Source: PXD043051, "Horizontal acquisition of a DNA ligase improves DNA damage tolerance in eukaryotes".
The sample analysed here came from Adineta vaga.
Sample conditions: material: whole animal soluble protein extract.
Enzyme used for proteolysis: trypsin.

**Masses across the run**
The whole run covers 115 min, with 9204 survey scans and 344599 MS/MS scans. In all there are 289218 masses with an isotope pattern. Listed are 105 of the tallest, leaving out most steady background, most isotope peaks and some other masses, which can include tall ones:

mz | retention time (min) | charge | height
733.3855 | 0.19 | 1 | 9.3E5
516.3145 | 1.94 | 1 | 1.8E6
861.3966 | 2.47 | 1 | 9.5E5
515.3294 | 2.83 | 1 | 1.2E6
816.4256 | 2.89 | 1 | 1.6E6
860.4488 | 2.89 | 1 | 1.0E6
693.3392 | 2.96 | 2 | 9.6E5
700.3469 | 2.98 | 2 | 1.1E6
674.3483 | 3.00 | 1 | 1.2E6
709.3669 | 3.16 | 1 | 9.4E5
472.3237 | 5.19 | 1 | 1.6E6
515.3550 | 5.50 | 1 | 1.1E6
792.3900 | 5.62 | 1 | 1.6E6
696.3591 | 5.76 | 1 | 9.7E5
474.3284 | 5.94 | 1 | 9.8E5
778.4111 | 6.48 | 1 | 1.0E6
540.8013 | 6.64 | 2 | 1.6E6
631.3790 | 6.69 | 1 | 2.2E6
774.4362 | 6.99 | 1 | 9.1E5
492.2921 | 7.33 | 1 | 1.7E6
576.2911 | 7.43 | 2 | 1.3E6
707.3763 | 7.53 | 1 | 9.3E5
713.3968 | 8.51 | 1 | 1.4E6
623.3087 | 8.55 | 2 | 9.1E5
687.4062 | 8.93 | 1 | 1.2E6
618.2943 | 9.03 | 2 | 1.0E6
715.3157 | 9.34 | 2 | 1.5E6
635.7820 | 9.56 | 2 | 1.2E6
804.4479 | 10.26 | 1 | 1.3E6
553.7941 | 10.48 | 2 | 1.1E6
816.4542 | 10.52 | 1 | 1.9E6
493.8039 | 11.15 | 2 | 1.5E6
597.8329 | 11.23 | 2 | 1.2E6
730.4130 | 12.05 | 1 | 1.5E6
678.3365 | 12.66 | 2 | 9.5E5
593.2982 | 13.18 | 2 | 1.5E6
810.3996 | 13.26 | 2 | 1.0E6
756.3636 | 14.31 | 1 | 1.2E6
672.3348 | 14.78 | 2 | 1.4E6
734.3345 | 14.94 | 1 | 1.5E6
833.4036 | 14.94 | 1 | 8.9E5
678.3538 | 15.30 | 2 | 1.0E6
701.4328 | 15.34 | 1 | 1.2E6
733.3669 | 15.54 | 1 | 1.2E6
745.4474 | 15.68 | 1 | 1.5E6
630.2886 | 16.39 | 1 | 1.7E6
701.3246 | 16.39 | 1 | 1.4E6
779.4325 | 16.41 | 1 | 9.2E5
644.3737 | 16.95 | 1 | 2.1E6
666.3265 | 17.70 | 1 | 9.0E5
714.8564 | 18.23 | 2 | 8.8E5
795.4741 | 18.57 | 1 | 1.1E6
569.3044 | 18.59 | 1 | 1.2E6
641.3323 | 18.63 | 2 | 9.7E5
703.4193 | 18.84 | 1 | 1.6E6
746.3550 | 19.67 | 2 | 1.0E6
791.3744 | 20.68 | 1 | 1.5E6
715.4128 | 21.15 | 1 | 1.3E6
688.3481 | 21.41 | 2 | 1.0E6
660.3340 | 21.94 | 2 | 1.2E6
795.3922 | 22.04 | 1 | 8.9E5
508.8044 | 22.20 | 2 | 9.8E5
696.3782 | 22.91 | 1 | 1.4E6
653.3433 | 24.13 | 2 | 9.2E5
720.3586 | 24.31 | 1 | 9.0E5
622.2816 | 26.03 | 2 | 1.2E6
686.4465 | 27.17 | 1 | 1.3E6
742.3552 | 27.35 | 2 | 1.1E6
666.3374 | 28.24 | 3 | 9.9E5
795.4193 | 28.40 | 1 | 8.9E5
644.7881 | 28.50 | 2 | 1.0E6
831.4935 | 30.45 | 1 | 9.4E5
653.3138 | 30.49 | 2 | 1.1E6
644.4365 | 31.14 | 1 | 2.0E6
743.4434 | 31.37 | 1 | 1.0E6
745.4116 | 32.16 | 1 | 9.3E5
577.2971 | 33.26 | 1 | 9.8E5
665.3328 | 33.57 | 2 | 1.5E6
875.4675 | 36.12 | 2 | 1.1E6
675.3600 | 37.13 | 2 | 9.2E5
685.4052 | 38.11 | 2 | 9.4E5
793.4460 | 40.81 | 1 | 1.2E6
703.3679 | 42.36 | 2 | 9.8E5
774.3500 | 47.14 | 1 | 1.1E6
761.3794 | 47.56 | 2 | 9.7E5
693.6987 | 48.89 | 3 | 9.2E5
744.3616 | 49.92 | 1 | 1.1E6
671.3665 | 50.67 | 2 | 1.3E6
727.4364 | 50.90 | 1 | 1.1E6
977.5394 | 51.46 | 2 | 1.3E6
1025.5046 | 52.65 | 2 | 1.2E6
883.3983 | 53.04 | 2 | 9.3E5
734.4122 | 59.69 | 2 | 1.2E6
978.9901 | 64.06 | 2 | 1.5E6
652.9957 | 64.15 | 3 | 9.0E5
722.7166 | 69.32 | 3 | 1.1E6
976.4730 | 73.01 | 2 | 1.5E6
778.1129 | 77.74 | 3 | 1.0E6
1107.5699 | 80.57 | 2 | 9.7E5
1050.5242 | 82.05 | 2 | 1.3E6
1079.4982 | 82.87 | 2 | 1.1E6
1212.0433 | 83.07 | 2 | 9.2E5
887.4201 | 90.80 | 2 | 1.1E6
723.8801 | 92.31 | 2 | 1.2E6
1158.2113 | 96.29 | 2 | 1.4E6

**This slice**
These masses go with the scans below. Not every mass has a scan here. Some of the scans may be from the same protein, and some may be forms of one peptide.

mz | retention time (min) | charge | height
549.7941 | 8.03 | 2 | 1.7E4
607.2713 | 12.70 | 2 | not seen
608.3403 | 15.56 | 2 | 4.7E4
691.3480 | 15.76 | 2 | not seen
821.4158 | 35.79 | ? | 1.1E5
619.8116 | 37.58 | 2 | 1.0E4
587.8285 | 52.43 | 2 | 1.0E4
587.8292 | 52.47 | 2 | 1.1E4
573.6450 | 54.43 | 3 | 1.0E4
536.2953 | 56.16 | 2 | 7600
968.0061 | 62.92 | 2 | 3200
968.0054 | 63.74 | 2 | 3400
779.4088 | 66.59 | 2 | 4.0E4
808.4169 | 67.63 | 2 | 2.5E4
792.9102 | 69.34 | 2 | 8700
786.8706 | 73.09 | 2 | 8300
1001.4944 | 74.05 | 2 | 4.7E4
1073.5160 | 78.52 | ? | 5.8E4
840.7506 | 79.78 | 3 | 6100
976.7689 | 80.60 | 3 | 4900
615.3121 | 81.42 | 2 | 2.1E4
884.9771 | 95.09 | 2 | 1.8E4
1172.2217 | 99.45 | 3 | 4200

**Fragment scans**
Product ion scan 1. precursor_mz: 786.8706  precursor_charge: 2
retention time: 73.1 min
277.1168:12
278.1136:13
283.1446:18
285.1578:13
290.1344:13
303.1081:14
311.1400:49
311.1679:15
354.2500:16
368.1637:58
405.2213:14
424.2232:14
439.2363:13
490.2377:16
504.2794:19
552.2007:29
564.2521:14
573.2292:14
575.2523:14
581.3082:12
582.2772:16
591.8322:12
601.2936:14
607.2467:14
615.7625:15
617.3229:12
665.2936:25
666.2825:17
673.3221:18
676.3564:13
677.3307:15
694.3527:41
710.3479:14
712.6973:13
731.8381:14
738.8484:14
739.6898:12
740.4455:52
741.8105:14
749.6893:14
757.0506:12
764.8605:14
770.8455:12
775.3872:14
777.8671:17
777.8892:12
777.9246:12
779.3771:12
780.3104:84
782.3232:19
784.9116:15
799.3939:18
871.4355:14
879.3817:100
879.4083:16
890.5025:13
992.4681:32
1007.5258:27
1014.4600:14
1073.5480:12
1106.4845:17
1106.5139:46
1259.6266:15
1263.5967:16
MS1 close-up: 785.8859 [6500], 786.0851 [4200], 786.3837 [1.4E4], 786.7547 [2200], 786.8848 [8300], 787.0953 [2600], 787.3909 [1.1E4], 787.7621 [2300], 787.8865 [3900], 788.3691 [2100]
Proposed peptide: YFGVNIVDLGC[Carbamidomethyl]C[Carbamidomethyl]R, secure
Protein: Methylmalonic aciduria and homocystinuria type D-like protein (EDS130_LOCUS12891, A0A814E1F7, Adineta ricciae)
Labelled peaks: a2 at 283.1446, b2 at 311.1400, b3 at 368.1637, y4 at 552.2007, b5-NH3 at 564.2521, y5 at 665.2936, b6-H2O at 676.3564, b6-NH3 at 677.3307, b6 at 694.3527, prec-H2O²⁺ at 777.8671, y6 at 780.3104, y7 at 879.3817, y8 at 992.4681, y9 at 1106.5139

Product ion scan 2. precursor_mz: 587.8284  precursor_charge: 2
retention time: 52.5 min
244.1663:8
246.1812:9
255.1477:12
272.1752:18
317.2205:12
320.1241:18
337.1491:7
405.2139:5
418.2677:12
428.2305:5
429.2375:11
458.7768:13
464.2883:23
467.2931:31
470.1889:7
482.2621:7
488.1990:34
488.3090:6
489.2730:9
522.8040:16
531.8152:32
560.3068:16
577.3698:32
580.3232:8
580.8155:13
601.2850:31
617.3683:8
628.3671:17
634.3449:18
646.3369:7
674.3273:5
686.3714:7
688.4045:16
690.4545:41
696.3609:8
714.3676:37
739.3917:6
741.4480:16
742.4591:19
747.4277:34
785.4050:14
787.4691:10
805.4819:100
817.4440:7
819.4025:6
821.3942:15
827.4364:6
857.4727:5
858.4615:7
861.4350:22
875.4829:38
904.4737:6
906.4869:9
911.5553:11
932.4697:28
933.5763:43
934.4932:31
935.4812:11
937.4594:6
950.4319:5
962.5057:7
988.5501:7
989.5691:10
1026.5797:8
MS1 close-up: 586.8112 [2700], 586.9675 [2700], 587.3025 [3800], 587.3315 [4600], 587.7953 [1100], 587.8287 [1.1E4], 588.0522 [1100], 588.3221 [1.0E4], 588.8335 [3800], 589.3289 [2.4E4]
Proposed peptide: WLQLSEVATK, secure
Protein: Beta'-coat protein (B5AH80, Adineta vaga)
Labelled peaks: a2 at 272.1752, y4 at 418.2677, b3 at 428.2305, y8-H2O²⁺ at 429.2375, y6 at 634.3449, y7 at 747.4277, y8-H2O at 857.4727, y8-NH3 at 858.4615, y8 at 875.4829

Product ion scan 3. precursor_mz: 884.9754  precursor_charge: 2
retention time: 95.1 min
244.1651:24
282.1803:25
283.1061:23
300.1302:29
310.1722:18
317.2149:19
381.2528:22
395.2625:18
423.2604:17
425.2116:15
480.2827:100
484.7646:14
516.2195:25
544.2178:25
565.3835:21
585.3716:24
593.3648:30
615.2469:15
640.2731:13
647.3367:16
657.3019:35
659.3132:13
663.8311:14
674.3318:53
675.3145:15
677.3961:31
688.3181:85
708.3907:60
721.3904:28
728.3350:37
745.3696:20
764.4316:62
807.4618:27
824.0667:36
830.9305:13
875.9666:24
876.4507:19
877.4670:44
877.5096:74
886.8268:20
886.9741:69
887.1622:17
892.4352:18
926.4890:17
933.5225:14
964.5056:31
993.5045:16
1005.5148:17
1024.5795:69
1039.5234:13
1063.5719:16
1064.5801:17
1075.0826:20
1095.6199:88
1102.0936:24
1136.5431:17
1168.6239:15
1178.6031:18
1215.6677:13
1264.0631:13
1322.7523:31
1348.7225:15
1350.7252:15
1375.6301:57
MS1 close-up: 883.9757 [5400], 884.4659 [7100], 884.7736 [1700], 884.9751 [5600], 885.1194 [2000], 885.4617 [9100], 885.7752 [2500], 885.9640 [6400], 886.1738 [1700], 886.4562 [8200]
Proposed peptide: NGQFNIAFLSNFVLGK, secure
Protein: Beta'-coat protein (B5AH80, Adineta vaga)
Labelled peaks: b3-NH3 at 283.1061, b3 at 300.1302, y3 at 317.2149, b5-NH3 at 544.2178, b6-NH3 at 657.3019, b6 at 674.3318, y6 at 677.3961, b7-NH3 at 728.3350, b7 at 745.3696, y7 at 764.4316, prec-H2O²⁺ at 875.9666, prec-NH3²⁺ at 876.4507, y8 at 877.5096, b8 at 892.4352, b9 at 1005.5148, y9 at 1024.5795, y10 at 1095.6199, y12 at 1322.7523

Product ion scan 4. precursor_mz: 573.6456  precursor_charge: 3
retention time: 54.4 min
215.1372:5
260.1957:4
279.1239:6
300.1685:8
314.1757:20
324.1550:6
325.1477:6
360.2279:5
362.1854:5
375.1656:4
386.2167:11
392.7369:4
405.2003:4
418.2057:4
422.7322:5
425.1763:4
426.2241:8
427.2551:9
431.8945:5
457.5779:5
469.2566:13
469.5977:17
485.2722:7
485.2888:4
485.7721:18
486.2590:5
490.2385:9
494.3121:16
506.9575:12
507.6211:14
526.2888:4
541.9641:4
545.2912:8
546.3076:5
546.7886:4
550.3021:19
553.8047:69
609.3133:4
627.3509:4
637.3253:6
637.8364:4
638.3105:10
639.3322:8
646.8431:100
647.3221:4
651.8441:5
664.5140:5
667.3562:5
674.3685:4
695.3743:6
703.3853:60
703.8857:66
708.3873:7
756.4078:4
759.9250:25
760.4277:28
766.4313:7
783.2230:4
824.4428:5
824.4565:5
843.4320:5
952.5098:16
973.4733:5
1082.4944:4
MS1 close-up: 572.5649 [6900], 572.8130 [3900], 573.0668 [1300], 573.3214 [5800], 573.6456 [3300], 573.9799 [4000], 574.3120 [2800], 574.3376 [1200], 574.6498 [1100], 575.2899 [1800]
Proposed peptide: AEILWHWAGLRPNR, secure
Protein: FAD dependent oxidoreductase domain-containing protein (EDS130_LOCUS6710, A0A813THH1, Adineta ricciae)
Labelled peaks: int. LW at 300.1685, b3 at 314.1757, y3 at 386.2167, b4 at 427.2551, y11³⁺ at 469.2566, y8²⁺ at 485.2722, y12³⁺ at 506.9575, y9-NH3²⁺ at 545.2912, y9²⁺ at 553.8047, y10²⁺ at 646.8431, b11²⁺ at 667.3562, y11²⁺ at 703.3853, y11²⁺+i at 703.8857, y12²⁺ at 759.9250, y12²⁺+i at 760.4277, y7-NH3 at 766.4313, y13²⁺ at 824.4428, y8-NH3 at 952.5098

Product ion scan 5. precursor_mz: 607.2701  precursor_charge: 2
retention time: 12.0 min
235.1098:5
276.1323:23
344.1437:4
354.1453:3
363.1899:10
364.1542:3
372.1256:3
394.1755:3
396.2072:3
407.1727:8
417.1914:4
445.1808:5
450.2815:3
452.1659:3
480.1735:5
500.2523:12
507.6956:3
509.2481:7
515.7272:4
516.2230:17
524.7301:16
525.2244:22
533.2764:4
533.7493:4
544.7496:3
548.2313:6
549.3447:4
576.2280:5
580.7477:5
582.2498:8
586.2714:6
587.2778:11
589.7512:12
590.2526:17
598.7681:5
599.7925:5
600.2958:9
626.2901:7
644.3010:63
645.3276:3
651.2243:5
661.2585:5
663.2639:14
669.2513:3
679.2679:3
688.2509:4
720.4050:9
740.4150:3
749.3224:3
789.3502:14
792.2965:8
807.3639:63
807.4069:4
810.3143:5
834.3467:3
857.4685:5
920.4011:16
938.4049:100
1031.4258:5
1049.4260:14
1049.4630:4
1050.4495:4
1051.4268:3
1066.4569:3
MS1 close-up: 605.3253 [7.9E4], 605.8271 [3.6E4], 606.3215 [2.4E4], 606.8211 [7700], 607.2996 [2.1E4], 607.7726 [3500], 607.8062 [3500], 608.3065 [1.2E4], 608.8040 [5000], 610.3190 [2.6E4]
Proposed peptide: FQMYGSHSEK, secure
Protein: Ubiquitin carboxyl-terminal hydrolase (BJG266_LOCUS14058, A0A814DUY2, Adineta steineri)
Labelled peaks: b2 at 276.1323, y3 at 363.1899, b3 at 407.1727, int. YGSH at 445.1808, y4 at 500.2523, y9-H2O²⁺ at 524.7301, y9-NH3²⁺ at 525.2244, y5 at 587.2778, y6-H2O at 626.2901, y6 at 644.3010, y7-H2O at 789.3502, y7 at 807.3639, y8-H2O at 920.4011, y8 at 938.4049, b9-H2O at 1049.4260, y9 at 1066.4569

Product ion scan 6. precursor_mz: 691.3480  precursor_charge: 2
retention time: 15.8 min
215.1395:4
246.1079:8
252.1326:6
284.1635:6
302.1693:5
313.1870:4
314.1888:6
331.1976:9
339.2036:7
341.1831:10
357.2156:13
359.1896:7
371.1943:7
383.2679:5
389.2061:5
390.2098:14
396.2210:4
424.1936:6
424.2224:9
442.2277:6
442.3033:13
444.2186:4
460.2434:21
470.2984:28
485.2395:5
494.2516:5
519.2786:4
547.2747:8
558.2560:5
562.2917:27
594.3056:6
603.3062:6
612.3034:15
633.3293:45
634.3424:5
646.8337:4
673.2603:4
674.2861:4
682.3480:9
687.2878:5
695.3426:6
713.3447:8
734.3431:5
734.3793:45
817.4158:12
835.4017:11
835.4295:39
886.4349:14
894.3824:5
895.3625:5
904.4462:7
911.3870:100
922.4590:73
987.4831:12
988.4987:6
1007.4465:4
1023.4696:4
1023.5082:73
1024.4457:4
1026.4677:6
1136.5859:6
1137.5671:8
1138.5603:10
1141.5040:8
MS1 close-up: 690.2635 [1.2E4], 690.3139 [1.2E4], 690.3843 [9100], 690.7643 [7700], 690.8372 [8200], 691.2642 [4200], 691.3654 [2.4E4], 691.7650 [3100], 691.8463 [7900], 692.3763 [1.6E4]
Proposed peptide: ASSITSTTATAGTGR, secure
Protein: Beta'-coat protein (B5AH80, Adineta vaga)
Labelled peaks: int. IT at 215.1395, b3 at 246.1079, int. SIT at 302.1693, a4 at 331.1976, b4-H2O at 341.1831, b4 at 359.1896, int. SSIT at 389.2061, y4 at 390.2098, b5-H2O at 442.2277, y5-NH3 at 444.2186, b5 at 460.2434, a6 at 519.2786, b6 at 547.2747, y6 at 562.2917, y13-H2O²⁺ at 603.3062, y13²⁺ at 612.3034, y7 at 633.3293, y14-H2O²⁺ at 646.8337, prec-H2O²⁺ at 682.3480, y8 at 734.3793, y9-H2O at 817.4158, y9 at 835.4295, y10-H2O at 904.4462, y10 at 922.4590, y11 at 1023.5082, y12 at 1136.5859

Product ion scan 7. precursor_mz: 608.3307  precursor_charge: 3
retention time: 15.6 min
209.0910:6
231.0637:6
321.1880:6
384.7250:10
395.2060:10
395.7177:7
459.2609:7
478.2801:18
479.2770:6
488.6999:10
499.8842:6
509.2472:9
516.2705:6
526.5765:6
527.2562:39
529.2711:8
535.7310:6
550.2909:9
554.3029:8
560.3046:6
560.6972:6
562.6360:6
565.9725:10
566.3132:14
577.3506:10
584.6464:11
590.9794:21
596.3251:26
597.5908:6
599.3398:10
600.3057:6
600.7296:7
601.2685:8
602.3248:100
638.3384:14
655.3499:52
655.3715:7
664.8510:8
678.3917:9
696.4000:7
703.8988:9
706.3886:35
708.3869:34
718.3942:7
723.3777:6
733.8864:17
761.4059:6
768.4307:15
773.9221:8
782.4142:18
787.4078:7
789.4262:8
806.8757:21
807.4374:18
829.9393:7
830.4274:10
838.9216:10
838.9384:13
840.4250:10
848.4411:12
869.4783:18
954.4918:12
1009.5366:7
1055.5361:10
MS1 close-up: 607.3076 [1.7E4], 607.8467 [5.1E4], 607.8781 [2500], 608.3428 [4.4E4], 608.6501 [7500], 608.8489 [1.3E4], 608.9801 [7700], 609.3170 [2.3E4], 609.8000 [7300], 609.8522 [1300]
Proposed peptide: not identified

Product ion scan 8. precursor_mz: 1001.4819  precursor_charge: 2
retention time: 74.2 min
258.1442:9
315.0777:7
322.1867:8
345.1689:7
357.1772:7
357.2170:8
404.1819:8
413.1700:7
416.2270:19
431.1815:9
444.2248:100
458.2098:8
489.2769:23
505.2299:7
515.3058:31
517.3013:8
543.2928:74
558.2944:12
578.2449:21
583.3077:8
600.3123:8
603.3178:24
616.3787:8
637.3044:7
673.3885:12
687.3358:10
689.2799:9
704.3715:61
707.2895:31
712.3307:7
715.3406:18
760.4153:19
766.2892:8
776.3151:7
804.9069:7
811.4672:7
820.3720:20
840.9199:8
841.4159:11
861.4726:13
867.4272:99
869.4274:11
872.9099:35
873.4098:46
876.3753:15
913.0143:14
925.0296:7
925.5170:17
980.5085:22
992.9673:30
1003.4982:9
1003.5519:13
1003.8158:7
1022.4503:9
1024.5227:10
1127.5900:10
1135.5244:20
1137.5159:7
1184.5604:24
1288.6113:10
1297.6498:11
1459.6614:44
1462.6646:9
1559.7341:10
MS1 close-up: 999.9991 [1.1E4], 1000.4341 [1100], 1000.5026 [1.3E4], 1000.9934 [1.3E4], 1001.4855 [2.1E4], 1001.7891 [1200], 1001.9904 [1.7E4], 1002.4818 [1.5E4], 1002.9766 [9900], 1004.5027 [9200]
Proposed peptide: TGVWVGDC[Carbamidomethyl]FIYTNSLNR, secure
Protein: Beta'-coat protein (B5AH80, Adineta vaga)
Labelled peaks: b3 at 258.1442, a4 at 416.2270, b4 at 444.2248, y4 at 489.2769, b5 at 543.2928, b6 at 600.3123, y5 at 603.3178, y6-NH3 at 687.3358, y6 at 704.3715, b7 at 715.3406, y7 at 867.4272, y14²⁺ at 872.9099, y14²⁺+i at 873.4098, y8 at 980.5085, prec-NH3²⁺ at 992.9673, b9 at 1022.4503, y9 at 1127.5900, b10 at 1135.5244, y12 at 1459.6614

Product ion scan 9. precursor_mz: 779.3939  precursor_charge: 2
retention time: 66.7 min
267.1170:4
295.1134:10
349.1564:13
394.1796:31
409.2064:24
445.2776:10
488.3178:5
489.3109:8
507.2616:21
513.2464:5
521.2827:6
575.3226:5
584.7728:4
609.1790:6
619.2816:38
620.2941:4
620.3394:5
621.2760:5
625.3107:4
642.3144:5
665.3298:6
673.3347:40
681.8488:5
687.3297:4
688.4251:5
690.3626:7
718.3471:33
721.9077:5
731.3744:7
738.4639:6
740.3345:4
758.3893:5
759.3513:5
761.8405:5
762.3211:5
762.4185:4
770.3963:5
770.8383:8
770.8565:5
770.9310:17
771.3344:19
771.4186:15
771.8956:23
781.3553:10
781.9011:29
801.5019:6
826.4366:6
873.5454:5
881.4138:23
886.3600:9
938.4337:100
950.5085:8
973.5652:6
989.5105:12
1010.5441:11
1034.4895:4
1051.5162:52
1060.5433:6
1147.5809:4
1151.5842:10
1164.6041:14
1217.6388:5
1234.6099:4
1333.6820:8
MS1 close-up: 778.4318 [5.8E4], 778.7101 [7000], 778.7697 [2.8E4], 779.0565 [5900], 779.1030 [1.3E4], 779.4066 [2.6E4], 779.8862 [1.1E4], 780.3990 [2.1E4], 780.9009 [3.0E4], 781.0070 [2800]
Proposed peptide: VMYLLGYVSNENR, secure
Protein: Beta'-coat protein (B5AH80, Adineta vaga)
Labelled peaks: int. MY-CO at 267.1170, int. MY at 295.1134, b3 at 394.1796, b4 at 507.2616, int. MYLL at 521.2827, y5 at 619.2816, b5 at 620.3394, y6 at 718.3471, prec-H2O²⁺ at 770.3963, y7 at 881.4138, y8 at 938.4337, y9-NH3 at 1034.4895, y9 at 1051.5162, y10-NH3 at 1147.5809, y10 at 1164.6041

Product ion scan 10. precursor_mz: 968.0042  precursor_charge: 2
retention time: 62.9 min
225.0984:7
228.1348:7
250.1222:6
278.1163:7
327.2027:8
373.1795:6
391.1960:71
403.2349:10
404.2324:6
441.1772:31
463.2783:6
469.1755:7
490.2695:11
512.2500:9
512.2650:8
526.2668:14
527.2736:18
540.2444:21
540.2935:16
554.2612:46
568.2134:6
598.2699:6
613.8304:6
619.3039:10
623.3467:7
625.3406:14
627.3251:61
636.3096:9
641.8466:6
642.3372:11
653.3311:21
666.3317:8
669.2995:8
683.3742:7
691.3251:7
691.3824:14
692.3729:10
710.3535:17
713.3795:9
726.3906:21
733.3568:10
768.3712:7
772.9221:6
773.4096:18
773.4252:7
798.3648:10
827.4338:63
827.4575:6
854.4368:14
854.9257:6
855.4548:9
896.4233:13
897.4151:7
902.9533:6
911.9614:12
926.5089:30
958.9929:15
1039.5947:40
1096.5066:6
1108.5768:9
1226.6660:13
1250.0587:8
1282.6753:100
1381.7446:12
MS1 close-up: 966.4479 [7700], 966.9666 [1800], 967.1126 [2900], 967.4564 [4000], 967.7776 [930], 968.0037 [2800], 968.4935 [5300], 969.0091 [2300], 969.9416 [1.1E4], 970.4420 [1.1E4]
Proposed peptide: INYYVGGEIVTVSHLDR, secure
Protein: Beta'-coat protein (B5AH80, Adineta vaga)
Labelled peaks: int. SH at 225.0984, b2 at 228.1348, int. NY at 278.1163, b3 at 391.1960, y3 at 403.2349, int. NYY at 441.1772, a4 at 526.2668, int. NYYV at 540.2444, y4 at 540.2935, b4 at 554.2612, a5 at 625.3406, y5 at 627.3251, b5-NH3 at 636.3096, y12²⁺ at 641.8466, b5 at 653.3311, y13²⁺ at 691.3824, b6 at 710.3535, y6 at 726.3906, y14²⁺ at 772.9221, y14²⁺+i at 773.4252, y7 at 827.4338, y15²⁺ at 854.4368, b8 at 896.4233, y16-NH3²⁺ at 902.9533, y8 at 926.5089, prec-H2O²⁺ at 958.9929, y9 at 1039.5947, b10 at 1108.5768, y12 at 1282.6753, y13 at 1381.7446

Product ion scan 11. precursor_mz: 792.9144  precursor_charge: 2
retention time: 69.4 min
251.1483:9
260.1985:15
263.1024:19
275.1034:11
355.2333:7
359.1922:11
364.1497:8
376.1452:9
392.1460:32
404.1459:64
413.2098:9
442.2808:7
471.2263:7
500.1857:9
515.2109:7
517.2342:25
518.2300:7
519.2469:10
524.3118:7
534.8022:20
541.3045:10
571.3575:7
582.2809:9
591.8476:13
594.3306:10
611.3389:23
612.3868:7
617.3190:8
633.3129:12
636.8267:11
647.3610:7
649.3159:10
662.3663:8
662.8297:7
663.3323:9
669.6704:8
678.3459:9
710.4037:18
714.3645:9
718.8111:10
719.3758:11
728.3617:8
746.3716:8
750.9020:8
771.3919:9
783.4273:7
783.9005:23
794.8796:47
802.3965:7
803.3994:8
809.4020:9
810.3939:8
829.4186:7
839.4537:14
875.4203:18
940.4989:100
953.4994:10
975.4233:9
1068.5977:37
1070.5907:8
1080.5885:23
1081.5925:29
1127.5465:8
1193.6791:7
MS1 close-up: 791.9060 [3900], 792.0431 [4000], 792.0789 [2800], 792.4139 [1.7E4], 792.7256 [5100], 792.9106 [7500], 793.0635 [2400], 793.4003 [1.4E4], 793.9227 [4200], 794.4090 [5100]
Proposed peptide: FNEIKNEVSTYIK, secure
Protein: a variant or close relative of Tr-type G domain-containing protein (IZO911_LOCUS8400, A0A813UFH8, Adineta steineri)
Labelled peaks: y2 at 260.1985, y4 at 524.3118, y9²⁺ at 541.3045, y5 at 611.3389, y11²⁺ at 662.3663, b11²⁺ at 663.3323, y6 at 710.4037, y12²⁺ at 719.3758, b6-H2O at 728.3617, b6 at 746.3716, prec-H2O²⁺ at 783.9005, y7 at 839.4537, b7 at 875.4203, y8 at 953.4994, y9 at 1081.5925

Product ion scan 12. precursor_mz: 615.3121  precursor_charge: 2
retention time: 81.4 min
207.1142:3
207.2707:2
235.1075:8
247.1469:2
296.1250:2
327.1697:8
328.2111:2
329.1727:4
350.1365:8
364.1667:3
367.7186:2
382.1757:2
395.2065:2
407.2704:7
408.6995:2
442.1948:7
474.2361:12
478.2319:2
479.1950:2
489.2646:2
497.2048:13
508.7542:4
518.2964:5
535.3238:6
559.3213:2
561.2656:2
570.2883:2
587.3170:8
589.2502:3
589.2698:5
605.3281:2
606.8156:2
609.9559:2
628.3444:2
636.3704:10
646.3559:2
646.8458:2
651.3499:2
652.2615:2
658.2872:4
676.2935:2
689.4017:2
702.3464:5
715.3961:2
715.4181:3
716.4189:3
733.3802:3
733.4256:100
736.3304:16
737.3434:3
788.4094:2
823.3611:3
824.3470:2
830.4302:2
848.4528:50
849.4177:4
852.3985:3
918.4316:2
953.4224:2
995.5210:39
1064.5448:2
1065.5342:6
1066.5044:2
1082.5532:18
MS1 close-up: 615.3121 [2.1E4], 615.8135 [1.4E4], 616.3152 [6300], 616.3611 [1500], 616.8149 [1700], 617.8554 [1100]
Proposed peptide: FSFDPTQFIK, secure
Protein: Beta'-coat protein (B5AH80, Adineta vaga)
Labelled peaks: a2 at 207.1142, b2 at 235.1075, int. PTQ at 327.1697, int. SFD at 350.1365, b3-H2O at 364.1667, b3 at 382.1757, y3 at 407.2704, int. DPTQ at 442.1948, int. PTQF at 474.2361, b4-H2O at 479.1950, y8-H2O²⁺ at 489.2646, b4 at 497.2048, y4-NH3 at 518.2964, y4 at 535.3238, int. PTQFI at 587.3170, y5 at 636.3704, y6-H2O at 715.4181, y6 at 733.4256, b7 at 823.3611, y7-H2O at 830.4302, y7 at 848.4528, y8 at 995.5210, y9-H2O at 1064.5448, y9-NH3 at 1065.5342, y9 at 1082.5532

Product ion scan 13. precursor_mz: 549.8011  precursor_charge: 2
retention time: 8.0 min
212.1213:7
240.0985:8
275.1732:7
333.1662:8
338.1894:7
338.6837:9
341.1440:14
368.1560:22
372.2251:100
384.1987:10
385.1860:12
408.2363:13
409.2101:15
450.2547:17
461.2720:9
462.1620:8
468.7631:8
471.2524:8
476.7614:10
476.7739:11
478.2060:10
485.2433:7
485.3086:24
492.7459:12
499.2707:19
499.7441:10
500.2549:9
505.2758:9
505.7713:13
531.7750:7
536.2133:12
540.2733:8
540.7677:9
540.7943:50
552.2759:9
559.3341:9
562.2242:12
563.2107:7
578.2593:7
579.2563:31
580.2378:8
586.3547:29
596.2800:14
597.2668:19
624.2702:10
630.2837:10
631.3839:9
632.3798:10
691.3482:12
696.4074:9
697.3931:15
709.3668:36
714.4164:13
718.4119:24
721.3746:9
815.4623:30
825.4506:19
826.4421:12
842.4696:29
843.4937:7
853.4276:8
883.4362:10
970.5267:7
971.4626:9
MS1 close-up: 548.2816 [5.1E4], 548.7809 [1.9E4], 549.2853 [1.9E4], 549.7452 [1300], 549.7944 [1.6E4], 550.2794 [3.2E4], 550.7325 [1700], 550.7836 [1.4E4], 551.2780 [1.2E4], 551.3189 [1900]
Proposed peptide: QQQQTLPAGK, secure
Protein: Beta'-coat protein (B5AH80, Adineta vaga)
Labelled peaks: b2-NH3 at 240.0985, y3 at 275.1732, b3-NH3 at 368.1560, y4 at 372.2251, b3 at 385.1860, y9-H2O²⁺ at 476.7614, y5 at 485.3086, prec-H2O²⁺ at 540.7943, y6 at 586.3547, b5-H2O at 596.2800, b5-NH3 at 597.2668, y7-H2O at 696.4074, y7-NH3 at 697.3931, b6-H2O at 709.3668, y7 at 714.4164, y8-NH3 at 825.4506, y8 at 842.4696, y9 at 970.5267

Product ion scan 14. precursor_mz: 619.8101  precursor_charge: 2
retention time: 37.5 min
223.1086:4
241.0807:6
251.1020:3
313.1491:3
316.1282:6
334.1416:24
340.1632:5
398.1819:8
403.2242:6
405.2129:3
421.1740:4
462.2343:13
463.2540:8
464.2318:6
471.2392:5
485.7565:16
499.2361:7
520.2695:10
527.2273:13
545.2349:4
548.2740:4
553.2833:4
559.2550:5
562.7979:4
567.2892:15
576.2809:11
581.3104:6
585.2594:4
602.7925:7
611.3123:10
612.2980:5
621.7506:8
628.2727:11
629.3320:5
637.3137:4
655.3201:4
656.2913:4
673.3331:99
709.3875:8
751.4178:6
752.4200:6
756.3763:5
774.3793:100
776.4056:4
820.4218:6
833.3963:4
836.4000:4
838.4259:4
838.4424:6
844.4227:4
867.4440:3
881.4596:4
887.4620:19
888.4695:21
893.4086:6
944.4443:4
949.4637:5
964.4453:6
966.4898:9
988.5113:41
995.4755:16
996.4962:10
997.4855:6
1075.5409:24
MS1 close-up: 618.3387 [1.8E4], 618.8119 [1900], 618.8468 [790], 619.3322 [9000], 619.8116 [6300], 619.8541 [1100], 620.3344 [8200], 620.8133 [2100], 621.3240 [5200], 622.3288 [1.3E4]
Proposed peptide: YSTITPNWEK, secure
Protein: Beta'-coat protein (B5AH80, Adineta vaga)
Labelled peaks: a2 at 223.1086, b2 at 251.1020, int. TPN at 313.1491, int. WE at 316.1282, b3-H2O at 334.1416, int. PNW at 398.1819, y3 at 462.2343, y8-H2O²⁺ at 485.7565, int. PNWE at 527.2273, b5-H2O at 548.2740, y4-NH3 at 559.2550, y4 at 576.2809, y5-H2O at 655.3201, y5 at 673.3331, y6-H2O at 756.3763, y6 at 774.3793, y7 at 887.4620, y7+i at 888.4695, y8 at 988.5113, y9 at 1075.5409

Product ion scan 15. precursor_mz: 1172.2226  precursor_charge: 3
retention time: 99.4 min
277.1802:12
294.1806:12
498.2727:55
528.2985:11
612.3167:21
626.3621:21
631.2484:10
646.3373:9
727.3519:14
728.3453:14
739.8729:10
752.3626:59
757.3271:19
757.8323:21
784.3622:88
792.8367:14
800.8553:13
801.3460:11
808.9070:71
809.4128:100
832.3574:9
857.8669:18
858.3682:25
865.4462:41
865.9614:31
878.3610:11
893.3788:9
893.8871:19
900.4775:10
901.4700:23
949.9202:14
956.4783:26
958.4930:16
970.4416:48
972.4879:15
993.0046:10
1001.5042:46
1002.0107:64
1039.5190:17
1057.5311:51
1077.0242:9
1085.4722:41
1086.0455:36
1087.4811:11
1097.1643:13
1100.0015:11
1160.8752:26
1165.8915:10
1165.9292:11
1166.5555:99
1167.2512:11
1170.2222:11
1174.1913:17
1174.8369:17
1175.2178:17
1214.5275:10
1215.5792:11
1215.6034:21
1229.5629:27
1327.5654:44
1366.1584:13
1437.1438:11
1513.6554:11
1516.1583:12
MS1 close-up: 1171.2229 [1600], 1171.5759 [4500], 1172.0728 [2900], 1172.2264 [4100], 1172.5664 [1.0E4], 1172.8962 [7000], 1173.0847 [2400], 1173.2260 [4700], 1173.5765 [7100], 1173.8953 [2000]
Proposed peptide: ILGWGIENSTPYWLVANSWNQDWGDNGFFK, probable
Protein: Cathepsin B-like cysteine proteinase (IZO911_LOCUS20589, A0A814KR29, Adineta steineri)
Labelled peaks: y2 at 294.1806, y4 at 498.2727, y5 at 612.3167, y6 at 727.3519, y12²⁺ at 757.3271, y12²⁺+i at 757.8323, y7 at 784.3622, y13²⁺ at 800.8553, y14²⁺ at 857.8669, y14²⁺+i at 858.3682, b8-H2O at 865.4462, y15²⁺ at 893.3788, y15²⁺+i at 893.8871, y8 at 970.4416, y9 at 1085.4722, prec-NH3³⁺ at 1166.5555, y11 at 1327.5654, y12 at 1513.6554

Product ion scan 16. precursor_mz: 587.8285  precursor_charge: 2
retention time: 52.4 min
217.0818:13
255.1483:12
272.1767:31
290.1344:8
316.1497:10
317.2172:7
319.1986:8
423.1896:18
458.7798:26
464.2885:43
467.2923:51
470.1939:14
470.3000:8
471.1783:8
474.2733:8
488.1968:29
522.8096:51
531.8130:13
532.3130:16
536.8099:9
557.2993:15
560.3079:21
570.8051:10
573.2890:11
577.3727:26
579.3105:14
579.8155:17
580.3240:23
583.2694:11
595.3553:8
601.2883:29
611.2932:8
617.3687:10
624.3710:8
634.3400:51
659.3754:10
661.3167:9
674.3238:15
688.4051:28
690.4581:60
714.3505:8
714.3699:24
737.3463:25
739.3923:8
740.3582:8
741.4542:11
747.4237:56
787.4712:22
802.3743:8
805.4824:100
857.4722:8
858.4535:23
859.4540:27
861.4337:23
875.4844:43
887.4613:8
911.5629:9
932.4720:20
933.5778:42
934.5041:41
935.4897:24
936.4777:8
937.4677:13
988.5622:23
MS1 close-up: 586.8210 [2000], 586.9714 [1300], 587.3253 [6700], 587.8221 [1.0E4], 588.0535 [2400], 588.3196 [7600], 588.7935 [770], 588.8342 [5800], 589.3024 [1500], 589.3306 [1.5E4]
The same precursor as scan 2 and at about the same time. Recurring here: that scan's y6, y7 and y8.
Proposed peptide: WLQLSEVATK, secure
Protein: Beta'-coat protein (B5AH80, Adineta vaga)
Labelled peaks: a2 at 272.1767, y3 at 319.1986, prec-NH3²⁺ at 579.3105, prec-NH3²⁺+i at 579.8155, y6 at 634.3400, b6-NH3 at 740.3582, y7 at 747.4237, y8-H2O at 857.4722, y8-NH3 at 858.4535, y8 at 875.4844, y9 at 988.5622

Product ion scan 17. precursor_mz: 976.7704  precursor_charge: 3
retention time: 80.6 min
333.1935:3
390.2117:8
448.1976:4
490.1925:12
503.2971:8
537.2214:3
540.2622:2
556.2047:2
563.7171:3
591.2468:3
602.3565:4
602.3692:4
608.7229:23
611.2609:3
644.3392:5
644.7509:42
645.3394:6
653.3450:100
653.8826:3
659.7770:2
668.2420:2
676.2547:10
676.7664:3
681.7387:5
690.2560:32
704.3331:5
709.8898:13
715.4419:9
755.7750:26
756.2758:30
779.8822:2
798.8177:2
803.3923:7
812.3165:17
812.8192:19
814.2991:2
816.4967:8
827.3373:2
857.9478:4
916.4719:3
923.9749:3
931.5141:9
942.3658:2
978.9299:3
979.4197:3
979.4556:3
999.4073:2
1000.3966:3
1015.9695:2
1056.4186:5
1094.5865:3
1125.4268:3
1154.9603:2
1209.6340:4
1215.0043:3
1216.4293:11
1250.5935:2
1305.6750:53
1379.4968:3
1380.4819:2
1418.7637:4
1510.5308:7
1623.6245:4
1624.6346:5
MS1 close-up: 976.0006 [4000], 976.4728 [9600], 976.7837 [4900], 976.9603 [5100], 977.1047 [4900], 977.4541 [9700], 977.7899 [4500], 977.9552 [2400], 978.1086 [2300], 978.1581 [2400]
Proposed peptide: HFYYTDDNC[Carbamidomethyl]YMIPNYDTIVLGGTR, secure
Protein: FAD dependent oxidoreductase domain-containing protein (EDS130_LOCUS6710, A0A813THH1, Adineta ricciae)
Labelled peaks: y3 at 333.1935, y4 at 390.2117, b3 at 448.1976, int. PNYD at 490.1925, y5 at 503.2971, y6 at 602.3565, b9²⁺ at 608.7229, b4 at 611.2609, y12-H2O²⁺ at 644.3392, y12²⁺ at 653.3450, b10-NH3²⁺ at 681.7387, b10²⁺ at 690.2560, y13²⁺ at 709.8898, y7 at 715.4419, b11²⁺ at 755.7750, b11²⁺+i at 756.2758, b12²⁺ at 812.3165, b12²⁺+i at 812.8192, y8 at 816.4967, b6 at 827.3373, y9 at 931.5141, b7 at 942.3658, b15²⁺ at 999.4073, b8 at 1056.4186, y10 at 1094.5865, b18-H2O²⁺ at 1154.9603, b9 at 1216.4293, y12 at 1305.6750, b10 at 1379.4968, y13 at 1418.7637, b11 at 1510.5308, b12 at 1623.6245, b12+i at 1624.6346

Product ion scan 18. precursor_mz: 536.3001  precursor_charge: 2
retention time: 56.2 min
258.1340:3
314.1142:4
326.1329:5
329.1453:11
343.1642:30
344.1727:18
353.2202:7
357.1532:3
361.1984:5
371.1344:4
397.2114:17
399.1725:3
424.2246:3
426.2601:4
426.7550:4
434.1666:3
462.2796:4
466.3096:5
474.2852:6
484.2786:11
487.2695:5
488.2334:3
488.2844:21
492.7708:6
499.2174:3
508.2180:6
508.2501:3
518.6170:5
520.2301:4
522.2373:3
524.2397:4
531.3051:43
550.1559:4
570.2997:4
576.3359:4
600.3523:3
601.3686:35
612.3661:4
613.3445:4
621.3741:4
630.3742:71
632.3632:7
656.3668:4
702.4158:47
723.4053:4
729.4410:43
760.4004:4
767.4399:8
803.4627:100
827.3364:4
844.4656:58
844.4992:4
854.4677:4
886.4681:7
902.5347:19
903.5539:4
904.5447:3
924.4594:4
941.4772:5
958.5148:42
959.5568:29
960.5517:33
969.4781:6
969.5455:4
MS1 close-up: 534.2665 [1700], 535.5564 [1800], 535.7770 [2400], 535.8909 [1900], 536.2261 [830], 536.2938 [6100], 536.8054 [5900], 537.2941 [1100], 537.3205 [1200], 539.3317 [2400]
Proposed peptide: INDVVGLWR, secure
Protein: Beta'-coat protein (B5AH80, Adineta vaga)
Labelled peaks: b3-NH3 at 326.1329, int. NDV at 329.1453, b3 at 343.1642, y2-NH3 at 344.1727, y2 at 361.1984, b4-H2O at 424.2246, y3 at 474.2852, y4 at 531.3051, y5-NH3 at 613.3445, y5 at 630.3742, y6 at 729.4410, y7 at 844.4656, y8-NH3 at 941.4772, y8 at 958.5148

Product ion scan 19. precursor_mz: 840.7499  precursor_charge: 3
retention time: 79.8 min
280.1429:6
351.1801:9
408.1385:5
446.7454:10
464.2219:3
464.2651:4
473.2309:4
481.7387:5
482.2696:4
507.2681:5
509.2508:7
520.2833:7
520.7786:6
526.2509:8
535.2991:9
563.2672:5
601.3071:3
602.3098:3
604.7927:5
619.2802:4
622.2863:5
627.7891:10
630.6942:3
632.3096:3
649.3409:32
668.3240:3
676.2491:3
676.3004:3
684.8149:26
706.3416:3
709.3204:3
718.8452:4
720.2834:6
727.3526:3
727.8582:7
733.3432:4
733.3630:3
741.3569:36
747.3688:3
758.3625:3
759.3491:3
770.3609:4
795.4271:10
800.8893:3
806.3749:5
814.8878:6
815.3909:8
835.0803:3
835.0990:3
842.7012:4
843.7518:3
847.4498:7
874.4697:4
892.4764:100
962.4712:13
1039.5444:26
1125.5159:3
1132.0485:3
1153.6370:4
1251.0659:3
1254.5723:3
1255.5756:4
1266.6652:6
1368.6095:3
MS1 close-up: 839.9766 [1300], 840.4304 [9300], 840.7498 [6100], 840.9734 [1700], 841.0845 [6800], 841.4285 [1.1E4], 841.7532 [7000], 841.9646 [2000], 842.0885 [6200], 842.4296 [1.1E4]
Proposed peptide: AAHALANPTDYENLFPGLVDTYK, secure
Protein: Beta'-coat protein (B5AH80, Adineta vaga)
Labelled peaks: b3 at 280.1429, b4 at 351.1801, int. DYE at 408.1385, y8²⁺ at 446.7454, b5 at 464.2651, b10-NH3²⁺ at 473.2309, b10²⁺ at 481.7387, y9²⁺ at 520.2833, y4 at 526.2509, b6 at 535.2991, b11²⁺ at 563.2672, b12-NH3²⁺ at 619.2802, b12²⁺ at 627.7891, b7-NH3 at 632.3096, b7 at 649.3409, b13-NH3²⁺ at 676.3004, b13²⁺ at 684.8149, int. PTDYEN at 720.2834, b14²⁺ at 741.3569, y7 at 795.4271, b15-NH3²⁺ at 806.3749, b15²⁺ at 814.8878, b15²⁺+i at 815.3909, prec-NH3³⁺ at 835.0803, b9 at 847.4498, y8-H2O at 874.4697, y8 at 892.4764, b10 at 962.4712, y9 at 1039.5444, b11 at 1125.5159, b12 at 1254.5723, b12+i at 1255.5756, y11 at 1266.6652, b13 at 1368.6095

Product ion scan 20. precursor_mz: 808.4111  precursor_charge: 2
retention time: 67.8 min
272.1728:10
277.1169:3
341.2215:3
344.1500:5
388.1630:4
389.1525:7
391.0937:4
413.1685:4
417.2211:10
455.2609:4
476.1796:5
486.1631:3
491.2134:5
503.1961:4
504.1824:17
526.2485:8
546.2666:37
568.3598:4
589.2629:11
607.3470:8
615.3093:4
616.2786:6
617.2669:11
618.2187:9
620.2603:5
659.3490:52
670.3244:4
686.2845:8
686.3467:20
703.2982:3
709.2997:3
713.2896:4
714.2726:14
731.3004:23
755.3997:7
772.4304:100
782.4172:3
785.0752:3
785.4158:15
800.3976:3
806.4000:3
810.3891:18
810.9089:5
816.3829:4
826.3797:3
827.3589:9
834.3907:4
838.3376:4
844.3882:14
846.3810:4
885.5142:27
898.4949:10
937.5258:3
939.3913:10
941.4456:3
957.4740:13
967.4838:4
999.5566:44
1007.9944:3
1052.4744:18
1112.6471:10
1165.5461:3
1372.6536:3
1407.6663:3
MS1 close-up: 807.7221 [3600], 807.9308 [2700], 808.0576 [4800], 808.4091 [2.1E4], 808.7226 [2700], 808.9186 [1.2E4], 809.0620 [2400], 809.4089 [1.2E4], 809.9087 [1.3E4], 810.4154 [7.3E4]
Proposed peptide: LDDC[Carbamidomethyl]LNILIENQR, secure
Protein: Beta'-coat protein (B5AH80, Adineta vaga)
Labelled peaks: int. LNI at 341.2215, b3 at 344.1500, int. C[Carbamidomethyl]LN at 388.1630, int. DC[Carbamidomethyl]L at 389.1525, int. DDC[Carbamidomethyl] at 391.0937, y3 at 417.2211, a4 at 476.1796, b4-H2O at 486.1631, int. DC[Carbamidomethyl]LN at 503.1961, b4 at 504.1824, y4 at 546.2666, a5 at 589.2629, b5 at 617.2669, y5 at 659.3490, b6-H2O at 713.2896, b6-NH3 at 714.2726, b6 at 731.3004, y6-NH3 at 755.3997, y6 at 772.4304, b7-H2O at 826.3797, b7-NH3 at 827.3589, b7 at 844.3882, y7 at 885.5142, b8 at 957.4740, y8 at 999.5566, y9 at 1112.6471

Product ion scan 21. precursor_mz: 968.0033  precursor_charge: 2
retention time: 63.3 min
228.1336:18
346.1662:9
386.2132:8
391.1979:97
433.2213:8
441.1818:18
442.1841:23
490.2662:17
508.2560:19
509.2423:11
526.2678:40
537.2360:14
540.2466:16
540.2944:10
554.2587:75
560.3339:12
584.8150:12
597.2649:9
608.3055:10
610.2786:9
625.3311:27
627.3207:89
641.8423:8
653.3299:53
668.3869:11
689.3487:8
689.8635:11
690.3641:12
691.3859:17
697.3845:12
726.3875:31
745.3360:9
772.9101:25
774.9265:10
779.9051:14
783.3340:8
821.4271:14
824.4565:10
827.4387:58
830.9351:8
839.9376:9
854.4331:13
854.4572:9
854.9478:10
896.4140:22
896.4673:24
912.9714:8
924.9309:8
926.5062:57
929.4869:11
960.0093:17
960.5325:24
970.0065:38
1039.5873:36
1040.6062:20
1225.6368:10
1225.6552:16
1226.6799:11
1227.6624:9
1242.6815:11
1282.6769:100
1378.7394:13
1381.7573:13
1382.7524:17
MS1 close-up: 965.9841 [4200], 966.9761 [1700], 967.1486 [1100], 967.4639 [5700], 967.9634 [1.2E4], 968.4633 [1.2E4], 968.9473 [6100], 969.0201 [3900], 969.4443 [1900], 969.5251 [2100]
Same precursor as scan 10 and at about the same time. The peaks in common include scan 10's y8, y9, y12, y12²⁺, y13, y13²⁺, y14²⁺ and y15²⁺.
Proposed peptide: INYYVGGEIVTVSHLDR, secure
Protein: Beta'-coat protein (B5AH80, Adineta vaga)
Labelled peaks: b2 at 228.1336, b3 at 391.1979, a4 at 526.2678, b4-NH3 at 537.2360, int. NYYV at 540.2466, y4 at 540.2944, b4 at 554.2587, y10²⁺ at 584.8150, a5 at 625.3311, y5 at 627.3207, y12²⁺ at 641.8423, b5 at 653.3299, y13²⁺ at 691.3859, y6 at 726.3875, y14²⁺ at 772.9101, y7 at 827.4387, y15²⁺ at 854.4331, b8 at 896.4140, y8 at 926.5062, y9 at 1039.5873, y11 at 1225.6552, y12 at 1282.6769, y13 at 1381.7573, y13+i at 1382.7524

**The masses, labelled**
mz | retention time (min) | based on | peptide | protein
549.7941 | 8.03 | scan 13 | QQQQTLPAGK | Beta'-coat protein (B5AH80)
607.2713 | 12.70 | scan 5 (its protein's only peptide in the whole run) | FQMYGSHSEK | Ubiquitin carboxyl-terminal hydrolase (A0A814DUY2) (rests on one peptide)
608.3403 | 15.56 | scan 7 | unknown | -
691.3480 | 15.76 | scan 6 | ASSITSTTATAGTGR | Beta'-coat protein (B5AH80)
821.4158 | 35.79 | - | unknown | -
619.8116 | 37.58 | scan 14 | YSTITPNWEK | Beta'-coat protein (B5AH80)
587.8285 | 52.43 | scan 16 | WLQLSEVATK | Beta'-coat protein (B5AH80)
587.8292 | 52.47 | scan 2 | WLQLSEVATK | Beta'-coat protein (B5AH80)
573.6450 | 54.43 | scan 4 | AEILWHWAGLRPNR | FAD dependent oxidoreductase domain-containing protein (A0A813THH1)
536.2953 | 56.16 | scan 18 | INDVVGLWR | Beta'-coat protein (B5AH80)
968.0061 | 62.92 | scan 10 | INYYVGGEIVTVSHLDR | Beta'-coat protein (B5AH80)
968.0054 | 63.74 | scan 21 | INYYVGGEIVTVSHLDR | Beta'-coat protein (B5AH80)
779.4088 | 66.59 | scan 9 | VMYLLGYVSNENR | Beta'-coat protein (B5AH80)
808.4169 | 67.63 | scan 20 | LDDC[Carbamidomethyl]LNILIENQR | Beta'-coat protein (B5AH80)
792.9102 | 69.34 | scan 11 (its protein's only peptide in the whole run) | FNEIKNEVSTYIK | a variant or close relative of Tr-type G domain-containing protein (A0A813UFH8) (rests on one peptide)
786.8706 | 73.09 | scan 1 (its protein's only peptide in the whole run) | YFGVNIVDLGC[Carbamidomethyl]C[Carbamidomethyl]R | Methylmalonic aciduria and homocystinuria type D-like protein (A0A814E1F7) (rests on one peptide)
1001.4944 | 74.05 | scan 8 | TGVWVGDC[Carbamidomethyl]FIYTNSLNR | Beta'-coat protein (B5AH80)
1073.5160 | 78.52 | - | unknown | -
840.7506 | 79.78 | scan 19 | AAHALANPTDYENLFPGLVDTYK | Beta'-coat protein (B5AH80)
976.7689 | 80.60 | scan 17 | HFYYTDDNC[Carbamidomethyl]YMIPNYDTIVLGGTR | FAD dependent oxidoreductase domain-containing protein (A0A813THH1)
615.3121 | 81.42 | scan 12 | FSFDPTQFIK | Beta'-coat protein (B5AH80)
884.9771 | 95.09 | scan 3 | NGQFNIAFLSNFVLGK | Beta'-coat protein (B5AH80)
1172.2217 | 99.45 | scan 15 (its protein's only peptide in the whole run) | ILGWGIENSTPYWLVANSWNQDWGDNGFFK | Cathepsin B-like cysteine proteinase (A0A814KR29) (rests on one peptide)

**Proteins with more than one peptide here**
- Scans 2, 3, 6, 8, 9, 10, 12, 13, 14, 16, 18, 19, 20 and 21: 12 peptides of Beta'-coat protein (B5AH80, Adineta vaga). These scans cover residues 558-604, 702-711, 754-782, 798-806, 817-839, 846-865, 880-889 and 967-981 of its 1036 residues.
- Scans 4 and 17: 2 peptides of FAD dependent oxidoreductase domain-containing protein (EDS130_LOCUS6710, A0A813THH1, Adineta ricciae). These scans cover residues 212-235 and 266-279 of its 341 residues.